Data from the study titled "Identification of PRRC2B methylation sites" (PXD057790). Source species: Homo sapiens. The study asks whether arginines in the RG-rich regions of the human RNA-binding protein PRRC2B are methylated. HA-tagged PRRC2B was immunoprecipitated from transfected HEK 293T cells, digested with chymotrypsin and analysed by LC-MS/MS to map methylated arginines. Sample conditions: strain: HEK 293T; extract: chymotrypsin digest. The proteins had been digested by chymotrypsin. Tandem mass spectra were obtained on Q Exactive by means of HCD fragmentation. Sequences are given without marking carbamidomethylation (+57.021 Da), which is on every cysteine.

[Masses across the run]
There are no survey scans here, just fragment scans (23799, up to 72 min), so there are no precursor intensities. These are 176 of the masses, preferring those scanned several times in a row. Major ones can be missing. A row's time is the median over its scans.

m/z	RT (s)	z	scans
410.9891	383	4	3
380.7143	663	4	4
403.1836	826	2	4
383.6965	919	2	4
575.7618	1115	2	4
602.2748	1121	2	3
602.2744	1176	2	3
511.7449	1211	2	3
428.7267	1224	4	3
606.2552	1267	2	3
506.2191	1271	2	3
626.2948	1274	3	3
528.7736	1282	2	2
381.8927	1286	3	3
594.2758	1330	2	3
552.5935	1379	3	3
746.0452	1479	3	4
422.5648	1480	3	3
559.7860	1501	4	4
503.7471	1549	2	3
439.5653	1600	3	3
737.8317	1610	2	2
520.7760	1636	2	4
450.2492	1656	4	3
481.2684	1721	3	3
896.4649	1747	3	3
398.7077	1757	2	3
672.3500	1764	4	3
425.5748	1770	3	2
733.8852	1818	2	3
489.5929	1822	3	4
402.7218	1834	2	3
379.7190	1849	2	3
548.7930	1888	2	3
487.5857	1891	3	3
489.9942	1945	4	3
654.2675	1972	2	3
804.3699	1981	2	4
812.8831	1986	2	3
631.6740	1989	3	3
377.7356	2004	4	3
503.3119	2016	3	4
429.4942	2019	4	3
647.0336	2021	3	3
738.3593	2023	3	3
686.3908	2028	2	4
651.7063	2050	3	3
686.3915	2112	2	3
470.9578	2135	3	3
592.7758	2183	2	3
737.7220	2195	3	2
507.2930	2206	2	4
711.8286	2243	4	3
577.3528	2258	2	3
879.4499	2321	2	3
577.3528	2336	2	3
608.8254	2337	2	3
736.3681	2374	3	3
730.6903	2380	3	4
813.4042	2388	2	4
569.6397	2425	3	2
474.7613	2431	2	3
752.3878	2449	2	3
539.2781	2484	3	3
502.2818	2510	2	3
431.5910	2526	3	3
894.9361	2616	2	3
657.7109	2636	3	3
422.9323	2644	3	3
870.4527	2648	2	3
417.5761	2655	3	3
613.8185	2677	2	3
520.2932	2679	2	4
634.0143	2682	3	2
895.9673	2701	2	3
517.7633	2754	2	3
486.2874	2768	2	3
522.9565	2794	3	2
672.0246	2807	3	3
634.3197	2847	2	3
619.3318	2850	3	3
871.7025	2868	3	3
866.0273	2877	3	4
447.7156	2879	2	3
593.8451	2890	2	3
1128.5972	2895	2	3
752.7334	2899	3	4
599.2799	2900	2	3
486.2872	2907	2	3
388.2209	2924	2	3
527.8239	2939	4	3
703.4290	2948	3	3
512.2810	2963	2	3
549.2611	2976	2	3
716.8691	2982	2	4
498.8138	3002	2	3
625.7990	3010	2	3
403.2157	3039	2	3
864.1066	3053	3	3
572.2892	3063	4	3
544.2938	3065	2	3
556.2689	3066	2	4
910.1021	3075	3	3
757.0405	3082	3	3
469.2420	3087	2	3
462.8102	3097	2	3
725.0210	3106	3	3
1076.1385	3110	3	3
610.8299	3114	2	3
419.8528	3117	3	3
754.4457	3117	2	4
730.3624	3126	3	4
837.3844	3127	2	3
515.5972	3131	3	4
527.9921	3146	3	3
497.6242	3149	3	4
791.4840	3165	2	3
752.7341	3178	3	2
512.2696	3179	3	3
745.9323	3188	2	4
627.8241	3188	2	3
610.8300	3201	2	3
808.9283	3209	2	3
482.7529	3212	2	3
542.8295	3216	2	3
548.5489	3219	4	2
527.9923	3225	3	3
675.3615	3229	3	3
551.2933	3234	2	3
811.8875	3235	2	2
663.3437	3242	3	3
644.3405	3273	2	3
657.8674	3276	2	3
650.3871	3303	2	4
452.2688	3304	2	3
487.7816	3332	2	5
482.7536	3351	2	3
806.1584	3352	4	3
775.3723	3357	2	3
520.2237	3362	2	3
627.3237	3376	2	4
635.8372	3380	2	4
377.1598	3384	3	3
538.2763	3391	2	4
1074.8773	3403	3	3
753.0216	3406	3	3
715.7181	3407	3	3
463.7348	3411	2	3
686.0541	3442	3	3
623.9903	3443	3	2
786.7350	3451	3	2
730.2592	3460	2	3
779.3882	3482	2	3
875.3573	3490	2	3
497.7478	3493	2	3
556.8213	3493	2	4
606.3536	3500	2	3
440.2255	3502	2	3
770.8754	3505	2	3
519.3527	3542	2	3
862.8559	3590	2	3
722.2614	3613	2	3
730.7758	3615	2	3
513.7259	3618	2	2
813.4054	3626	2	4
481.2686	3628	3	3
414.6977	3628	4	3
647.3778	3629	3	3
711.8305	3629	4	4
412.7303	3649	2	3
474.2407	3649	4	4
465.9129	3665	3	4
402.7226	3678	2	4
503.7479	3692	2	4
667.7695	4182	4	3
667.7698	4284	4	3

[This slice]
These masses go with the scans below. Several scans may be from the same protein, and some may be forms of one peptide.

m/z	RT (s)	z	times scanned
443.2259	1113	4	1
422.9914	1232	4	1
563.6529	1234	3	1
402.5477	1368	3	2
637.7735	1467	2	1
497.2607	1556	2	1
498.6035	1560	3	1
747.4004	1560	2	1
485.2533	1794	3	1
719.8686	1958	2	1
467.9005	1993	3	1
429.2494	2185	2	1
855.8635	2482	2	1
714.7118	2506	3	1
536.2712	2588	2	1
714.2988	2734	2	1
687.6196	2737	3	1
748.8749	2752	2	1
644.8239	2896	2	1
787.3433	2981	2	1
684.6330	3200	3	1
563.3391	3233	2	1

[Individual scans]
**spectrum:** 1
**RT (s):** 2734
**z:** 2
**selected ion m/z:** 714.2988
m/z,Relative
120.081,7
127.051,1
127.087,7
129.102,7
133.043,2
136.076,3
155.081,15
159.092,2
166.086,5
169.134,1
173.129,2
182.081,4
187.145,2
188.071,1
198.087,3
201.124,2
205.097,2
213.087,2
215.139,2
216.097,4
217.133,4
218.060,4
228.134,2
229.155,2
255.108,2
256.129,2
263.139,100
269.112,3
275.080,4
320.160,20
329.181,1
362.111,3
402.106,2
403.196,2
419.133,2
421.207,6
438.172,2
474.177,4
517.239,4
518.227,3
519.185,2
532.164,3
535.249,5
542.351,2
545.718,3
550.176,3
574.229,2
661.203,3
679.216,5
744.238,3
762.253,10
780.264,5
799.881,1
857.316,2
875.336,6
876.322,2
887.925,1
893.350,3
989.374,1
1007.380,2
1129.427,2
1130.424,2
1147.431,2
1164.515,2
What each peak is: 166.086 y1 +F; 263.139 y2 +P; 320.160 y3 +G; 421.207 y4 +T; 535.249 y5 +N; 218.060 b2 +CG; 275.080 b3 +G; 362.111 b4 +S; 419.133 b5 +G; 550.176 b6 +M; 679.216 b7 +E; 780.264 b8 +T; 893.350 b9 +I; 1007.380 b10 +N; 403.196 y4-H2O; 517.239 y5-H2O; 518.227 y5-NH3; 532.164 b6-H2O; 661.203 b7-H2O; 762.253 b8-H2O; 875.336 b9-H2O; 989.374 b10-H2O; 133.043 a1; 127.087 internal-GP-CO; 155.081 internal-GP; 187.145 internal-TI-CO; 198.087 internal-NT-H2O; 215.139 internal-TI; 216.097 internal-NT; 228.134 internal-IN; 256.129 internal-TGP; 329.181 internal-TIN; 120.081 immonium F
Likeliest peptide: CGGSGMETINTGPF
Probability: 0.99

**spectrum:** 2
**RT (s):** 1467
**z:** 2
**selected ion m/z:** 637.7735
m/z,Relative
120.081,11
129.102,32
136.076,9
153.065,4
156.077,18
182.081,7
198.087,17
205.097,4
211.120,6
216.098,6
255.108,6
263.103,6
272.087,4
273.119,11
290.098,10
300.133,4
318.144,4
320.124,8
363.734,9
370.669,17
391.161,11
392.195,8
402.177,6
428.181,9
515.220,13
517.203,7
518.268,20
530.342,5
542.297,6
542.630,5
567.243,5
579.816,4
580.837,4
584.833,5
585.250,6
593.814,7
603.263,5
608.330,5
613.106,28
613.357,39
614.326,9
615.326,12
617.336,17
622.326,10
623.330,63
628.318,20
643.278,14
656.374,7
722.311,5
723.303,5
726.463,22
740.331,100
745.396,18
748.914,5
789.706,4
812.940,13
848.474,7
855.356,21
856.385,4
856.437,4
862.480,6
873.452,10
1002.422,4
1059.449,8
What each peak is: 156.077 y1 +H; 515.220 y5; 643.278 y7 +GA; 740.331 y8 +P; 370.669 y8++; 855.356 y9 +D; 1002.422 y10 +F; 1059.449 y11 +G; 216.098 b3 +GSA; 273.119 b4 +G; 723.303 y8-NH3; 198.087 b3-H2O; 255.108 b4-H2O; 402.177 b5-H2O; 517.203 b6-H2O; 320.124 internal-GFD; 391.161 internal-AGFD; 120.081 immonium F
Likeliest peptide: GSAGFDPGASGSQH
Probability: 0.99

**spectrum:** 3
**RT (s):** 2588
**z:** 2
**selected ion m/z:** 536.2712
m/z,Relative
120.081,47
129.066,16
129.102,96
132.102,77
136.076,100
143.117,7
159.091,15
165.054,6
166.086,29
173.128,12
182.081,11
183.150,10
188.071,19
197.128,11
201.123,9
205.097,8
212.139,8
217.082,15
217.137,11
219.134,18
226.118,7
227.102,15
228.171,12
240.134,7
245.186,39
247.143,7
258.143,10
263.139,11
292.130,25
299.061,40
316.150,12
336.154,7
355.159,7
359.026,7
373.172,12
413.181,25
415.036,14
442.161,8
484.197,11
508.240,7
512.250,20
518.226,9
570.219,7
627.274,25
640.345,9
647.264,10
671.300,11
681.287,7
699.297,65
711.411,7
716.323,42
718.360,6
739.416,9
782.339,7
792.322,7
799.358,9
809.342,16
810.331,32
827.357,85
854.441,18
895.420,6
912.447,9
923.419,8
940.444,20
What each peak is: 132.102 y1 +L; 245.186 y2 +I; 258.143 b2 +KE; 373.172 b3 +D; 699.297 b5 +YY; 827.357 b6 +Q; 940.444 b7 +I; 240.134 b2-H2O; 355.159 b3-H2O; 518.226 b4-H2O; 681.287 b5-H2O; 809.342 b6-H2O; 810.331 b6-NH3; 923.419 b7-NH3; 671.300 a5; 799.358 a6; 912.447 a7; 442.161 internal-DYY; 570.219 internal-DYYQ; 136.076 immonium Y
Likeliest peptide: KEDYYQIL
Probability: 0.99

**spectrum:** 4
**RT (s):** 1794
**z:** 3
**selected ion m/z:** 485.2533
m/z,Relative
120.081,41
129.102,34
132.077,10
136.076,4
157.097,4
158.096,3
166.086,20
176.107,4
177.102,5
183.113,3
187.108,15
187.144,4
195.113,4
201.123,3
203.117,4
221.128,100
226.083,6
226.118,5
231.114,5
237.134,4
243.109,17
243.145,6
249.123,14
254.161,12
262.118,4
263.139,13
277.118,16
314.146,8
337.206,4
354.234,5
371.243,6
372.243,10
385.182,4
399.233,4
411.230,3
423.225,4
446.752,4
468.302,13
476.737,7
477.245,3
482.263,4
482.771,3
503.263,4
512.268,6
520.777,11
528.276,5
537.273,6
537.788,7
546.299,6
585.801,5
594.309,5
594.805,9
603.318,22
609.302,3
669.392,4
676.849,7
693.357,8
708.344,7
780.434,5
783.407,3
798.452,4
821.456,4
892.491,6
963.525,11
What each peak is: 166.086 y1 +F; 423.225 y3 +KE; 537.273 y4 +N; 693.357 y6 +GV; 821.456 y7 +K; 411.230 y7++; 892.491 y8 +A; 446.752 y8++; 963.525 y9 +A; 482.263 y9++; 546.299 y10++ +Q; 603.318 y11++ +N; 676.849 y12++ +F; 249.123 b2 +TF; 277.118 y2-H2O; 537.788 y10-NH3++; 594.309 y11-H2O++; 594.805 y11-NH3++; 231.114 b2-H2O; 221.128 a2; 129.102 internal-GV-CO; 157.097 internal-GV; 243.109 internal-NQ; 243.145 internal-NK; 262.118 internal-FN; 314.146 internal-NQA; 385.182 internal-NQAA; 399.233 internal-QAAK; 120.081 immonium F
Likeliest peptide: TFNQAAKGVNKEF
Probability: 0.99

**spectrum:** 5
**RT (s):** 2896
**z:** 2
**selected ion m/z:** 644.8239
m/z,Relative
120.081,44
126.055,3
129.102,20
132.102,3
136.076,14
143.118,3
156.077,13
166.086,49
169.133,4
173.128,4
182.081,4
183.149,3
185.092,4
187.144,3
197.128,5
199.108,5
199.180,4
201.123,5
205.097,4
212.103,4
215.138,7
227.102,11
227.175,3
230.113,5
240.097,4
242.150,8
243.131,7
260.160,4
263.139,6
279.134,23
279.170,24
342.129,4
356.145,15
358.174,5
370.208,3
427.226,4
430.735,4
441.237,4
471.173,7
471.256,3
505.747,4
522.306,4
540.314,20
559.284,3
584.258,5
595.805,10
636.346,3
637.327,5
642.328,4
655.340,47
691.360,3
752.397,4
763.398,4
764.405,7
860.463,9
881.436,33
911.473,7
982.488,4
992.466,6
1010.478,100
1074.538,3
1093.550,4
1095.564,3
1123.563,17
What each peak is: 166.086 y1 +F; 279.170 y2 +L; 540.314 b6; 655.340 b7 +D; 752.397 b8 +P; 881.436 b9 +E; 1010.478 b10 +E; 505.747 b10++; 1123.563 b11 +L; 522.306 b6-H2O; 637.327 b7-H2O; 992.466 b10-H2O; 982.488 a10; 1095.564 a11; 173.128 internal-TV-CO; 199.108 internal-PT; 201.123 internal-TV; 212.103 internal-GGP; 227.102 internal-PE; 342.129 internal-DPE; 356.145 internal-PEE; 471.173 internal-DPEE; 120.081 immonium F
Likeliest peptide: KGGPTVDPEELF
Probability: 0.99

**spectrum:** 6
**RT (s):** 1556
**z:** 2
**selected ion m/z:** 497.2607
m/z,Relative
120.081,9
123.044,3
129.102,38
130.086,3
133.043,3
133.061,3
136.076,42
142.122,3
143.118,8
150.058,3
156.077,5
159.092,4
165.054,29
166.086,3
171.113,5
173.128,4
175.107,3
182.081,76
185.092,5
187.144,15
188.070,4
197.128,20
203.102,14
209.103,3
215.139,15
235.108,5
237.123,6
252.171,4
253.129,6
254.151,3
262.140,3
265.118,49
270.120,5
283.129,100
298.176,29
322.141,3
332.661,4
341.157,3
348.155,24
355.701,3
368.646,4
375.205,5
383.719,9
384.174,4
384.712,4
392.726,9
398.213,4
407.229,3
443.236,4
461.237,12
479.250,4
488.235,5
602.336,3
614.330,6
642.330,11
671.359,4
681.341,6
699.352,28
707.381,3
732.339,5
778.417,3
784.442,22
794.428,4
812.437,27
What each peak is: 182.081 y1 +Y; 707.381 y6; 778.417 y7 +A; 443.236 b5; 642.330 b7 +AQ; 699.352 b8 +G; 812.437 b9 +L; 681.341 b8-H2O; 794.428 b9-H2O; 398.213 b9-NH3++; 671.359 a8; 784.442 a9; 136.076 immonium Y
Likeliest peptide: GGTARAQGLY
Probability: 0.99

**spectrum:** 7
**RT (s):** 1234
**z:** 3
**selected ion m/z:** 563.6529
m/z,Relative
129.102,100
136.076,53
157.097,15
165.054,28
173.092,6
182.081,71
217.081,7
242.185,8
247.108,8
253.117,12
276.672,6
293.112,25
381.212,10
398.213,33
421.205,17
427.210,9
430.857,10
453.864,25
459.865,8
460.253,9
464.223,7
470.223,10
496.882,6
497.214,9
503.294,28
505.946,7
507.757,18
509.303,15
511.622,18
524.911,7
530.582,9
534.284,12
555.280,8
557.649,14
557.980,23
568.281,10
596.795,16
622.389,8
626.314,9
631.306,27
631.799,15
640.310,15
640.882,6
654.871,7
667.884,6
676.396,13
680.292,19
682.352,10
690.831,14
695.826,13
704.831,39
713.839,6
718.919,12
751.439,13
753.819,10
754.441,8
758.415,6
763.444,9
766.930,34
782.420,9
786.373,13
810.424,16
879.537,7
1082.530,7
What each peak is: 182.081 y1 +Y; 253.117 y2 +A; 381.212 y3 +K; 509.303 y4 +K; 622.389 y5 +I; 751.439 y6 +E; 879.537 y7 +K; 766.930 y13++; 511.622 y13+++; 157.097 b2 +GV; 682.352 b7; 810.424 b8 +Q; 534.284 b10++ +KE; 654.871 b12++ +IK; 718.919 b13++ +K; 754.441 b14++ +A; 758.415 y13-NH3++; 129.102 a2; 557.649 p-H2O+++; 557.980 p-NH3+++; 242.185 internal-IK; 136.076 immonium Y
Likeliest peptide: GVPRNASQKEIKKAY
Probability: 0.99

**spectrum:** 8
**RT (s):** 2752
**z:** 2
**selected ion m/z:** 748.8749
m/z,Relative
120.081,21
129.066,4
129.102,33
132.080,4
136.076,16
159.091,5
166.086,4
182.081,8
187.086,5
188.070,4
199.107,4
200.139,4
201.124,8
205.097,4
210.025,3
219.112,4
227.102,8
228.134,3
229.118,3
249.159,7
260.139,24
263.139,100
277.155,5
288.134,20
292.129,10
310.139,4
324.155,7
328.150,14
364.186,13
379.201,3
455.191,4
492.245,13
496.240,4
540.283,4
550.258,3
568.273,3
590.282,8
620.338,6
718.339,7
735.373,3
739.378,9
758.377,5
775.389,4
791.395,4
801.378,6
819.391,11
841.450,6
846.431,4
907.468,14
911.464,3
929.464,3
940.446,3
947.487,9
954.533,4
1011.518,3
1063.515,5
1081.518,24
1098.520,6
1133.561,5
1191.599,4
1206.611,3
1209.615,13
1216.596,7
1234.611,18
What each peak is: 166.086 y1 +F; 263.139 y2 +P; 364.186 y3 +T; 590.282 y5 +PE; 758.377 y7 +PA; 1081.518 y10 +PPE; 1209.615 y11 +K; 288.134 b2 +TW; 739.378 b6; 907.468 b8 +PA; 1133.561 b10 +PE; 1234.611 b11 +T; 1063.515 y10-H2O; 1191.599 y11-H2O; 1216.596 b11-H2O; 260.139 a2; 1206.611 a11; 199.107 internal-TP; 227.102 internal-PE; 310.139 internal-PET-H2O; 324.155 internal-PPE; 328.150 internal-PET; 492.245 internal-PPEPA; 496.240 internal-PAPET; 120.081 immonium F; 159.091 immonium W
Likeliest peptide: TWKPPEPAPETPF
Probability: 0.99

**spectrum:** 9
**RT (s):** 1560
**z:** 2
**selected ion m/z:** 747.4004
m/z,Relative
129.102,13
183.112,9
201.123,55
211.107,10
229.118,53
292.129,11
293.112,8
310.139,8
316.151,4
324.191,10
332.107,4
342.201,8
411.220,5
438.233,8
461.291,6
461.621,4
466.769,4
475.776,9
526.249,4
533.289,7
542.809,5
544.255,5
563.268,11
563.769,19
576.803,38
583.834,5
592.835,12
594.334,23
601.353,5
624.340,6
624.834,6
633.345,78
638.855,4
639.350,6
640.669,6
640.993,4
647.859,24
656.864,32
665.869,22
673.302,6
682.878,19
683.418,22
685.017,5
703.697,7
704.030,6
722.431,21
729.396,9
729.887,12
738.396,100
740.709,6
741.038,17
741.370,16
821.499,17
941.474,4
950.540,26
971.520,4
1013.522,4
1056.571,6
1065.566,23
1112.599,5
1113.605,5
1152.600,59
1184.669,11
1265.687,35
What each peak is: 310.139 y2 +QY; 438.233 y3 +K; 594.334 y4 +R; 722.431 y5 +K; 821.499 y6 +V; 950.540 y7 +E; 475.776 y7++; 1065.566 y8 +D; 533.289 y8++; 1152.600 y9 +S; 576.803 y9++; 1265.687 y10 +L; 633.345 y10++; 682.878 y11++ +V; 229.118 b2 +EV; 342.201 b3 +L; 544.255 b5 +SD; 673.302 b6 +E; 1056.571 b9 +VKR; 1184.669 b10 +K; 592.835 b10++; 656.864 b11++ +Q; 292.129 y2-H2O; 293.112 y2-NH3; 466.769 y7-H2O++; 624.340 y10-H2O++; 624.834 y10-NH3++; 211.107 b2-H2O; 324.191 b3-H2O; 411.220 b4-H2O; 526.249 b5-H2O; 583.834 b10-H2O++; 647.859 b11-H2O++; 201.123 a2; 738.396 p-H2O++; 316.151 internal-LSD; 332.107 internal-SDE
Likeliest peptide: EVLSDEVKRKQY
Probability: 0.99

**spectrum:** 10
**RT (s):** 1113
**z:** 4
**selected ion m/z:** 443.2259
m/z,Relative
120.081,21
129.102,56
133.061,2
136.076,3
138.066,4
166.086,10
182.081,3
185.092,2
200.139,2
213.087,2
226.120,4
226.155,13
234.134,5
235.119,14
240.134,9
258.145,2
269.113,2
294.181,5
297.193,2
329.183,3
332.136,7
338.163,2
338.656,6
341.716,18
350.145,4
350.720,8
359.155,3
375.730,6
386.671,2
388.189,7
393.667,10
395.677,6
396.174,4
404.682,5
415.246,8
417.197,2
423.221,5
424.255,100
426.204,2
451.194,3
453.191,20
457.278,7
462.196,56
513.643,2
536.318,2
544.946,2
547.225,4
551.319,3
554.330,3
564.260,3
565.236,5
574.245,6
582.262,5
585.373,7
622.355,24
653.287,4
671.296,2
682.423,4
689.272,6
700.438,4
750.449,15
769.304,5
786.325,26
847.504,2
What each peak is: 166.086 y1 +F; 294.181 y2 +K; 423.221 y3 +E; 551.319 y4 +K; 622.355 y5 +A; 750.449 y6 +K; 375.730 y6++; 847.504 y7 +P; 424.255 y7++; 544.946 y14+++; 235.119 b2 +HP; 350.145 b3 +D; 451.194 b4 +T; 565.236 b5 +N; 404.682 b7++ +KD; 462.196 b8++ +D; 415.246 y7-H2O++; 332.136 b3-H2O; 547.225 b5-H2O; 338.163 b6-H2O++; 338.656 b6-NH3++; 395.677 b7-H2O++; 396.174 b7-NH3++; 453.191 b8-H2O++; 185.092 internal-PD-CO; 200.139 internal-KA; 213.087 internal-PD; 226.155 internal-PK; 240.134 internal-KE-H2O; 258.145 internal-KE; 297.193 internal-PKA; 329.183 internal-AKE; 359.155 internal-KDD; 457.278 internal-KAKE; 554.330 internal-PKAKE; 671.296 internal-PDTNKD; 682.423 internal-PKAKEK; 120.081 immonium F
Likeliest peptide: HPDTNKDDPKAKEKF
Probability: 0.99

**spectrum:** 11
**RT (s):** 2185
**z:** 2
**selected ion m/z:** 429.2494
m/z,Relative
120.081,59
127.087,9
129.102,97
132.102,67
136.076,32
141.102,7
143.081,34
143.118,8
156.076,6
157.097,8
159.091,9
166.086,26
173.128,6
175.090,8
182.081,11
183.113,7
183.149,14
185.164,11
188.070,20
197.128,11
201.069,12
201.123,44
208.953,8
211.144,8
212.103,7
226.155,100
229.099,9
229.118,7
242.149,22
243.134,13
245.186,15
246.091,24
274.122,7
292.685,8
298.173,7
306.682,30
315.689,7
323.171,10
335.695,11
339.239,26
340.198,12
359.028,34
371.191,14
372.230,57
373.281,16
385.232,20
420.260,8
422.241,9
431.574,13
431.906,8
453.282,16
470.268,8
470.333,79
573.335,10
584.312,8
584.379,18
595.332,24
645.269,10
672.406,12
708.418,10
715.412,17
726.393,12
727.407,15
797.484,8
What each peak is: 132.102 y1 +L; 245.186 y2 +L; 373.281 y3 +K; 470.333 y4 +P; 584.379 y5 +N; 715.412 y6 +M; 143.081 b2 +AA; 274.122 b3 +M; 726.393 b7; 339.239 internal-PKL; 340.198 internal-NPK; 453.282 internal-NPKL
Likeliest peptide: AAMNPKLL
Probability: 0.99

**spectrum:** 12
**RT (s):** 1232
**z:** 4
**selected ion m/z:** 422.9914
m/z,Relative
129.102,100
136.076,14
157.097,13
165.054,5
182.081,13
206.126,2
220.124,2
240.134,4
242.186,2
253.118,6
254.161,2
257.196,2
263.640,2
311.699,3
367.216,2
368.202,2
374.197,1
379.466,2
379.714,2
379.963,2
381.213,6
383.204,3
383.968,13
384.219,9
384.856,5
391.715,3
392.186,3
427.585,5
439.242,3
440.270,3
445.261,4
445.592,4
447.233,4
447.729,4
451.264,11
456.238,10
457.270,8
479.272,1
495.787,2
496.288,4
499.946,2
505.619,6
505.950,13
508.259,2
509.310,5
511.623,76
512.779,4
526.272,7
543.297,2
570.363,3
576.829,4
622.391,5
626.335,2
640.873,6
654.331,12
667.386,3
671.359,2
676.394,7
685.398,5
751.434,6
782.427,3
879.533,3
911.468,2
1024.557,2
The same neutral mass as scan 7, in a different charge state and at about the same time. Recurring here: scan 7's y1, y2, y3, y4, y5, y6, y7 and y13+++.
What each peak is: 182.081 y1 +Y; 253.118 y2 +A; 381.213 y3 +K; 509.310 y4 +K; 622.391 y5 +I; 311.699 y5++; 751.434 y6 +E; 879.533 y7 +K; 440.270 y7++; 479.272 y12+++; 511.623 y13+++ +P; 383.968 y13++++; 157.097 b2 +GV; 367.216 y6-H2O++; 495.787 y8-NH3++; 129.102 a2; 242.186 internal-IK; 254.161 internal-PR; 257.196 internal-KK; 368.202 internal-PRN; 439.242 internal-PRNA; 526.272 internal-PRNAS; 654.331 internal-PRNASQ; 136.076 immonium Y; 384.219 y13++++ iso1
Likeliest peptide: GVPRNASQKEIKKAY
Probability: 0.99

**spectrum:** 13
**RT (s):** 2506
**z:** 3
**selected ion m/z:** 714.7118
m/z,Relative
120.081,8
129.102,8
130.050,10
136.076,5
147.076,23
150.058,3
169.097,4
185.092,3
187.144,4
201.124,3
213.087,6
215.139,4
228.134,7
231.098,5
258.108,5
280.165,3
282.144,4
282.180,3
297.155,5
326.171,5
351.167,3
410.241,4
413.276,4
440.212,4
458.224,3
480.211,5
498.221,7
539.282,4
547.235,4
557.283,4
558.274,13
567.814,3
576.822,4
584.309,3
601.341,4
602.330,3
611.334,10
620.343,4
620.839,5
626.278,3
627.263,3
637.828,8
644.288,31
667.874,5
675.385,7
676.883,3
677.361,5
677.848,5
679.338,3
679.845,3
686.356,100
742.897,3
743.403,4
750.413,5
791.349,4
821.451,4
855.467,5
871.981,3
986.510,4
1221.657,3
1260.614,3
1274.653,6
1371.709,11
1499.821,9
What each peak is: 150.058 y1 +M; 1274.653 y11; 637.828 y11++; 1371.709 y12 +P; 686.356 y12++; 742.897 y13++ +I; 231.098 b2 +ET; 458.224 b4 +IN; 677.848 y12-NH3++; 213.087 b2-H2O; 326.171 b3-H2O; 440.212 b4-H2O; 539.282 b5-H2O; 743.403 y13++ iso1
Likeliest peptide: ETINVTIPPGTQTDQKIRM
Probability: 0.90

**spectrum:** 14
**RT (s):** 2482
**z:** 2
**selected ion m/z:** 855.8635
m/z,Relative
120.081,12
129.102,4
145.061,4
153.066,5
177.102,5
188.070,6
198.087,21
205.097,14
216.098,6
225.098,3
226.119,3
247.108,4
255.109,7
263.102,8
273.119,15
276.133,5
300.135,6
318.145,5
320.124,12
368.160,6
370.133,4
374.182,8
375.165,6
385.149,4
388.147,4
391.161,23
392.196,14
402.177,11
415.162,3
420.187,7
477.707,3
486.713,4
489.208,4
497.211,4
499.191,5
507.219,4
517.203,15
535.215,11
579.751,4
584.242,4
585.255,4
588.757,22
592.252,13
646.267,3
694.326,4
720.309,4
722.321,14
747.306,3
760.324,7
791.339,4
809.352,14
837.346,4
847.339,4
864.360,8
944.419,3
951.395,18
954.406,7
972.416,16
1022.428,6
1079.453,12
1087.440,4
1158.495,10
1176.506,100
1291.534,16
Against scan 2, the neutral mass is about 436.18 Da heavier. Shared peaks include that scan's b3 and b4. Shifted by that mass, divided by the ion's charge: that scan's y1 to 592.252 (y4 here), y5 to 951.395 (y8 here), y7 to 1079.453 (y10 here), y8 to 1176.506 (y11 here), y8++ to 588.757 (y11++ here).
What each peak is: 205.097 y1 +W; 368.160 y2 +Y; 592.252 y4 +HS; 720.309 y5 +Q; 864.360 y7 +GS; 951.395 y8 +S; 1022.428 y9 +A; 1079.453 y10 +G; 1176.506 y11 +P; 588.757 y11++; 1291.534 y12 +D; 646.267 y12++; 145.061 b2 +GS; 216.098 b3 +A; 273.119 b4 +G; 420.187 b5 +F; 535.215 b6 +D; 760.324 b9 +PGA; 1158.495 y11-H2O; 579.751 y11-H2O++; 198.087 b3-H2O; 255.109 b4-H2O; 402.177 b5-H2O; 517.203 b6-H2O; 507.219 a6; 847.339 p-NH3++; 225.098 internal-HS; 226.119 internal-PGA; 263.102 internal-FD; 276.133 internal-AGF; 320.124 internal-GFD; 391.161 internal-AGFD; 120.081 immonium F
Likeliest peptide: GSAGFDPGASGSQHSYW
Probability: 0.99

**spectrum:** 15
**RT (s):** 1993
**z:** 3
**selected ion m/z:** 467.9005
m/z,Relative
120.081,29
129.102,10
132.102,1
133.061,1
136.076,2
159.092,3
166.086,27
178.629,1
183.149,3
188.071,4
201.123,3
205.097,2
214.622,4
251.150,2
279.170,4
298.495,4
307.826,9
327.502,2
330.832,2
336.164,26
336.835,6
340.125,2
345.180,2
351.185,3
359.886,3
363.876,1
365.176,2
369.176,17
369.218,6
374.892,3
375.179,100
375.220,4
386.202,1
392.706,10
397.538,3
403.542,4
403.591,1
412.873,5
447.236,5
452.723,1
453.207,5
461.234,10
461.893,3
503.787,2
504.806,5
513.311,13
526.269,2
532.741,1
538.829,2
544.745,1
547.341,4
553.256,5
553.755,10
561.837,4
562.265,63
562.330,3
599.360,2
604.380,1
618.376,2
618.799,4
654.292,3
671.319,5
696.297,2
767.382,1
What each peak is: 166.086 y1 +F; 279.170 y2 +L; 214.622 b3++ +RRD; 671.319 b6 +GAD; 336.164 b6++; 392.706 b7++ +I; 461.234 b8++ +H; 562.265 b10++ +SD; 654.292 b6-NH3; 767.382 b7-NH3; 452.723 b8-NH3++; 553.256 b10-H2O++; 553.755 b10-NH3++; 461.893 p-H2O+++; 251.150 internal-IH; 340.125 internal-HSD; 453.207 internal-DIHS; 120.081 immonium F
Likeliest peptide: RRDGADIHSDLF
Probability: 0.99

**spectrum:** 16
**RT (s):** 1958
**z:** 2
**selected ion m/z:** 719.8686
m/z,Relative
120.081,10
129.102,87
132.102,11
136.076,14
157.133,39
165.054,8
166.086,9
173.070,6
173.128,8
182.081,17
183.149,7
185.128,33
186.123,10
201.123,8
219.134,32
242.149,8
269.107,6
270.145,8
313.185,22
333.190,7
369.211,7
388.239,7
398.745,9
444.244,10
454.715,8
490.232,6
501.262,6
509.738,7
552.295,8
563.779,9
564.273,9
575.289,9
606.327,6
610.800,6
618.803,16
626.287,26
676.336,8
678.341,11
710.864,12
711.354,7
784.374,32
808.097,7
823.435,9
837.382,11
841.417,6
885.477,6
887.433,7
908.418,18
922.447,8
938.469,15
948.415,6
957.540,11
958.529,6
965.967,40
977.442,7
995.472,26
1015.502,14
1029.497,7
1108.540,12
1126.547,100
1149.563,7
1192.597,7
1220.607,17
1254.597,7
What each peak is: 132.102 y1 +L; 219.134 y2 +S; 444.244 y5 +PGA; 501.262 y6 +G; 1029.497 y11; 1126.547 y12 +P; 563.779 y12++; 1254.597 y13 +Q; 185.128 b2 +AL; 313.185 b3 +Q; 823.435 b8; 938.469 b9 +D; 995.472 b10 +G; 1149.563 b12 +PG; 575.289 b12++; 1220.607 b13 +A; 610.800 b13++; 201.123 y2-H2O; 1108.540 y12-H2O; 618.803 y13-H2O++; 606.327 b6-NH3; 157.133 a2; 1192.597 a13; 710.864 p-H2O++; 711.354 p-NH3++; 242.149 internal-LQ; 626.287 internal-PGRAED
Likeliest peptide: ALQPGRAEDGPGASL
Probability: 0.99

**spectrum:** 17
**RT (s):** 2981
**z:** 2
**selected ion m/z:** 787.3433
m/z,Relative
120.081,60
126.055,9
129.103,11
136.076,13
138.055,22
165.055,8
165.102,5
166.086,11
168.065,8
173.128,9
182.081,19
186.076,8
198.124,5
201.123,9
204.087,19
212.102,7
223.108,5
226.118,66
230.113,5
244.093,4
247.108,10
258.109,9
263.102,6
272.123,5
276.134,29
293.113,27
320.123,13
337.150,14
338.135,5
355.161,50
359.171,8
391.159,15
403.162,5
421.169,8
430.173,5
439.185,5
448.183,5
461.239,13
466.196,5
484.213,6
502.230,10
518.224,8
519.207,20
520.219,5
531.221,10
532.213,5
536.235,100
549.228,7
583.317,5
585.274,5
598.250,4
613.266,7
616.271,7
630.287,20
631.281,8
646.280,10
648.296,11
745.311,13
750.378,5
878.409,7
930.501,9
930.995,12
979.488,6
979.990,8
What each peak is: 182.081 y1 +Y; 439.185 y3 +QE; 536.235 y4 +P; 320.123 b3 +GDF; 448.183 b4 +Q; 549.228 b5 +T; 648.296 b6 +V; 293.113 y2-H2O; 421.169 y3-H2O; 518.224 y4-H2O; 519.207 y4-NH3; 646.280 y5-H2O; 430.173 b4-H2O; 531.221 b5-H2O; 630.287 b6-H2O; 173.128 internal-TV-CO; 198.124 internal-QP-CO; 201.123 internal-TV; 212.102 internal-QT-H2O; 226.118 internal-QP; 230.113 internal-QT; 244.093 internal-DQ; 258.109 internal-QE; 263.102 internal-DF; 276.134 internal-FQ; 337.150 internal-PQE-H2O; 355.161 internal-PQE; 391.159 internal-DFQ; 120.081 immonium F; 136.076 immonium Y
Likeliest peptide: GDFQTVFDQPQEY
Probability: 0.99

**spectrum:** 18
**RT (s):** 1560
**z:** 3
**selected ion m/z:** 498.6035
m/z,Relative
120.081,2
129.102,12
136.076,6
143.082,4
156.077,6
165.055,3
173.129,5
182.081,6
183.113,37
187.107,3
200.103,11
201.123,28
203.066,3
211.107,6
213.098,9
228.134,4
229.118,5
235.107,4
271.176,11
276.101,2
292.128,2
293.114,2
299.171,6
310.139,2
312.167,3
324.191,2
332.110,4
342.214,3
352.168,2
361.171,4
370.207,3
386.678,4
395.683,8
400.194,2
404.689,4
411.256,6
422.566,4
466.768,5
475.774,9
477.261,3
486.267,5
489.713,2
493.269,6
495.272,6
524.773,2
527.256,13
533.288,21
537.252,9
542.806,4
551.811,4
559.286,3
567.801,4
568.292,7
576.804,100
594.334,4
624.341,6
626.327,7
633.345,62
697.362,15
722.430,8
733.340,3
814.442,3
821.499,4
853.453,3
The same neutral mass as scan 9, in a different charge state and at about the same time. The peaks in common include scan 9's y2, y4, y5, y6, y7++, y8++, y9++ and y10++.
What each peak is: 182.081 y1 +Y; 310.139 y2 +Q; 594.334 y4 +RK; 722.430 y5 +K; 821.499 y6 +V; 411.256 y6++; 475.774 y7++ +E; 533.288 y8++ +D; 576.804 y9++ +S; 633.345 y10++ +L; 422.566 y10+++; 229.118 b2 +EV; 292.128 y2-H2O; 293.114 y2-NH3; 466.768 y7-H2O++; 524.773 y8-NH3++; 567.801 y9-H2O++; 568.292 y9-NH3++; 624.341 y10-H2O++; 211.107 b2-H2O; 324.191 b3-H2O; 201.123 a2; 203.066 internal-SD; 332.110 internal-SDE; 136.076 immonium Y
Likeliest peptide: EVLSDEVKRKQY
Probability: 0.99

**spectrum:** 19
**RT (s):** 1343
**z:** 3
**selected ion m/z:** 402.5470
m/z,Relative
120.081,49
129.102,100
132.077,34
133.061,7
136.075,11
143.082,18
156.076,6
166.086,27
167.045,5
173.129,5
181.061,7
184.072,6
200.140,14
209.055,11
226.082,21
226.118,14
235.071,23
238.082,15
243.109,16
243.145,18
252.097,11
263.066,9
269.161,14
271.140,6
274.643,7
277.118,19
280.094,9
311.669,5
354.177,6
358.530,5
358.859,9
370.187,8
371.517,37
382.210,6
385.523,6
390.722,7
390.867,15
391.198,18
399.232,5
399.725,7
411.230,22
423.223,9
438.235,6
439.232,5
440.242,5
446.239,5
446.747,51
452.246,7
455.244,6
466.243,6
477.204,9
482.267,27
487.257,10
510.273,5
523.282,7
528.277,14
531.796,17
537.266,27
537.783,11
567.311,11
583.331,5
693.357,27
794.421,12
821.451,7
Against scan 4, the neutral mass is about 248.12 Da lighter. The peaks in common include that scan's y1, y3, y4, y6, y7, y7++, y8++ and y9++.
What each peak is: 166.086 y1 +F; 423.223 y3 +KE; 537.266 y4 +N; 693.357 y6 +GV; 821.451 y7 +K; 411.230 y7++; 446.747 y8++ +A; 482.267 y9++ +A; 243.109 b2 +NQ; 277.118 y2-H2O; 438.235 y8-NH3++; 537.783 y10-NH3++; 226.082 b2-NH3; 271.140 internal-QAA; 399.232 internal-QAAK; 120.081 immonium F
Likeliest peptide: NQAAKGVNKEF
Probability: 0.99

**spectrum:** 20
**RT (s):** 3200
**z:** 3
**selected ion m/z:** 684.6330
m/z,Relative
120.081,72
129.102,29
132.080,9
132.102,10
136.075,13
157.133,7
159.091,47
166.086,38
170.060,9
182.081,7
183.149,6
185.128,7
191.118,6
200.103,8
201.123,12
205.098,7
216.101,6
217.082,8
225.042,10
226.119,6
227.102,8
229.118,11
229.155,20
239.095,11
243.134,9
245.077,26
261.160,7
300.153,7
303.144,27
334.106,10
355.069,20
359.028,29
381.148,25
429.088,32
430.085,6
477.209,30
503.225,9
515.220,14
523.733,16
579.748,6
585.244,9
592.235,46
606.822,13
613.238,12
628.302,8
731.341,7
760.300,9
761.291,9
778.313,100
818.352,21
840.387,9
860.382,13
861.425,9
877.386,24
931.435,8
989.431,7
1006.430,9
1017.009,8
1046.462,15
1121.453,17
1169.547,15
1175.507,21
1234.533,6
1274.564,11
What each peak is: 166.086 y1 +F; 303.144 y2 +H; 477.209 y4 +SS; 592.235 y5 +D; 778.313 y6 +W; 877.386 y7 +V; 1006.430 y8 +E; 1121.453 y9 +D; 1234.533 y10 +L; 818.352 b7; 931.435 b8 +L; 1046.462 b9 +D; 523.733 b9++; 1175.507 b10 +E; 1274.564 b11 +V; 760.300 y6-H2O; 860.382 y15-NH3++; 515.220 b9-NH3++; 579.748 b10-NH3++; 157.133 internal-AL-CO; 185.128 internal-AL; 201.123 internal-LD-CO; 217.082 internal-DE-CO; 229.118 internal-LD; 245.077 internal-DE; 300.153 internal-ALD; 120.081 immonium F; 159.091 immonium W
Likeliest peptide: WEKDGMALDEVWDSSHF
Probability: 0.99

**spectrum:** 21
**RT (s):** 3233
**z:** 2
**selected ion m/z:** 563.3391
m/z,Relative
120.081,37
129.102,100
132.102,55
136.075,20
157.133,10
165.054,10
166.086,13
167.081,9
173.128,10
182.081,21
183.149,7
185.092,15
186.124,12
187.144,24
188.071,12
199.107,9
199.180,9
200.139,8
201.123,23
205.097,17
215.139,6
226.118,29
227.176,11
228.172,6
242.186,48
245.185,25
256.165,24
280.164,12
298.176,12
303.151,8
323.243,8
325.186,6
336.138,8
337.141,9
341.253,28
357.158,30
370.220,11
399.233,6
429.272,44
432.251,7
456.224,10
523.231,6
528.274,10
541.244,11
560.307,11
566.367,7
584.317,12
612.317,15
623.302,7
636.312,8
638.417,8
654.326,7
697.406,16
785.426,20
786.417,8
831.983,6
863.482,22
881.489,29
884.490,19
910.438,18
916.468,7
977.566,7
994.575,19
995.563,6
What each peak is: 132.102 y1 +L; 245.185 y2 +L; 429.272 y4 +PS; 560.307 y5 +M; 785.426 y7 +PQ; 884.490 y8 +V; 242.186 b2 +LK; 341.253 b3 +V; 566.367 b5 +PQ; 697.406 b6 +M; 881.489 b8 +PS; 994.575 b9 +L; 227.176 y2-H2O; 995.563 y9-NH3; 323.243 b3-H2O; 863.482 b8-H2O; 280.164 internal-PSL-H2O; 298.176 internal-PSL; 325.186 internal-VPQ; 357.158 internal-PQM; 456.224 internal-VPQM; 541.244 internal-PQMPS; 654.326 internal-PQMPSL
Likeliest peptide: LKVPQMPSLL
Probability: 0.99

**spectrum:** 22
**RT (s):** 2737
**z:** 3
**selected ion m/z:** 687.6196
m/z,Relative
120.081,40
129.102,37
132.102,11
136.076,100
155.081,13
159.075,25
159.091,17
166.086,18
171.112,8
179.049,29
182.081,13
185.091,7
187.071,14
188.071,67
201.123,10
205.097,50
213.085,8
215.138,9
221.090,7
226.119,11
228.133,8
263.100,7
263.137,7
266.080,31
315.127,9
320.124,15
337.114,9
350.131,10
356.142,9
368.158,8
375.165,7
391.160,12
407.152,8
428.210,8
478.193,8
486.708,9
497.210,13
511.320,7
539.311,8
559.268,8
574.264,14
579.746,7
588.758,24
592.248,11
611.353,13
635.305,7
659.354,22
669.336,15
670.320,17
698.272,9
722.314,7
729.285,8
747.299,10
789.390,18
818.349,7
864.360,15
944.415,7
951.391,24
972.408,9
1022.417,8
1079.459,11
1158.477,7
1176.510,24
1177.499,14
What each peak is: 205.097 y1 +W; 368.158 y2 +Y; 592.248 y4 +HS; 864.360 y7 +GSQ; 951.391 y8 +S; 1022.417 y9 +A; 1079.459 y10 +G; 1176.510 y11 +P; 588.758 y11++; 187.071 b2 +DA; 350.131 b3 +Y; 407.152 b4 +G; 1158.477 y11-H2O; 579.746 y11-H2O++; 818.349 y16-H2O++; 159.075 a2; 155.081 internal-PG; 185.091 internal-DP-CO; 213.085 internal-DP; 221.090 internal-YG; 226.119 internal-PGA; 263.100 internal-FD; 320.124 internal-GFD; 391.160 internal-AGFD; 120.081 immonium F; 136.076 immonium Y; 159.091 immonium W
Likeliest peptide: DAYGSAGFDPGASGSQHSYW with an M+1 precursor
Probability: 0.99

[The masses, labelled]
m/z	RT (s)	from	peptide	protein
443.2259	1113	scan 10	HPDTNKDDPKAKEKF	DNAJA3
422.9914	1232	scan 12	GVPRNASQKEIKKAY	DNAJA3
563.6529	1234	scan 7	GVPRNASQKEIKKAY	DNAJA3
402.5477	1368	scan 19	NQAAKGVNKEF	DNAJA3
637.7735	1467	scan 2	GSAGFDPGASGSQH	DNAJA3
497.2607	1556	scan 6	GGTARAQGLY	DNAJA3
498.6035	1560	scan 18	EVLSDEVKRKQY	DNAJA3
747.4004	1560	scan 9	EVLSDEVKRKQY	DNAJA3
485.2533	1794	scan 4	TFNQAAKGVNKEF	DNAJA3
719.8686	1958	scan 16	ALQPGRAEDGPGASL	OBSL1
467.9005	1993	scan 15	RRDGADIHSDLF	DNAJA3
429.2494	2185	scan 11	AAMNPKLL	PATL1
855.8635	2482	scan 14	GSAGFDPGASGSQHSYW	DNAJA3
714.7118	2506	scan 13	ETINVTIPPGTQTDQKIRM	DNAJA3
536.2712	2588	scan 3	KEDYYQIL	DNAJA3
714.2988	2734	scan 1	CGGSGMETINTGPF	DNAJA3
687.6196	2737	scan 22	DAYGSAGFDPGASGSQHSYW with an M+1 precursor	DNAJA3
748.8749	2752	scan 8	TWKPPEPAPETPF	OBSL1
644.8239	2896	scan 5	KGGPTVDPEELF	DNAJA3
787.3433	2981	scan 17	GDFQTVFDQPQEY	DNAJA3
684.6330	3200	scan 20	WEKDGMALDEVWDSSHF	OBSL1
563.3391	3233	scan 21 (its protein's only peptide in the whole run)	LKVPQMPSLL	GTF2H3 (rests on one peptide)

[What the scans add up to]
- Scans 1, 2, 3, 4, 5, 6, 7, 9, 10, 12, 13, 14, 15, 17, 18, 19 and 22: 15 peptides of DnaJ homolog subfamily A member 3, mitochondrial (DNAJA3, Q96EY1). These scans cover residues 91-113, 121-135, 143-186, 199-211, 216-228, 256-269, 340-351 and 360-388 of its 480 residues.
- Scans 8, 16 and 20: 3 peptides of Obscurin-like protein 1 (OBSL1, O75147). These scans cover residues 161-192 and 537-549 of its 1896 residues.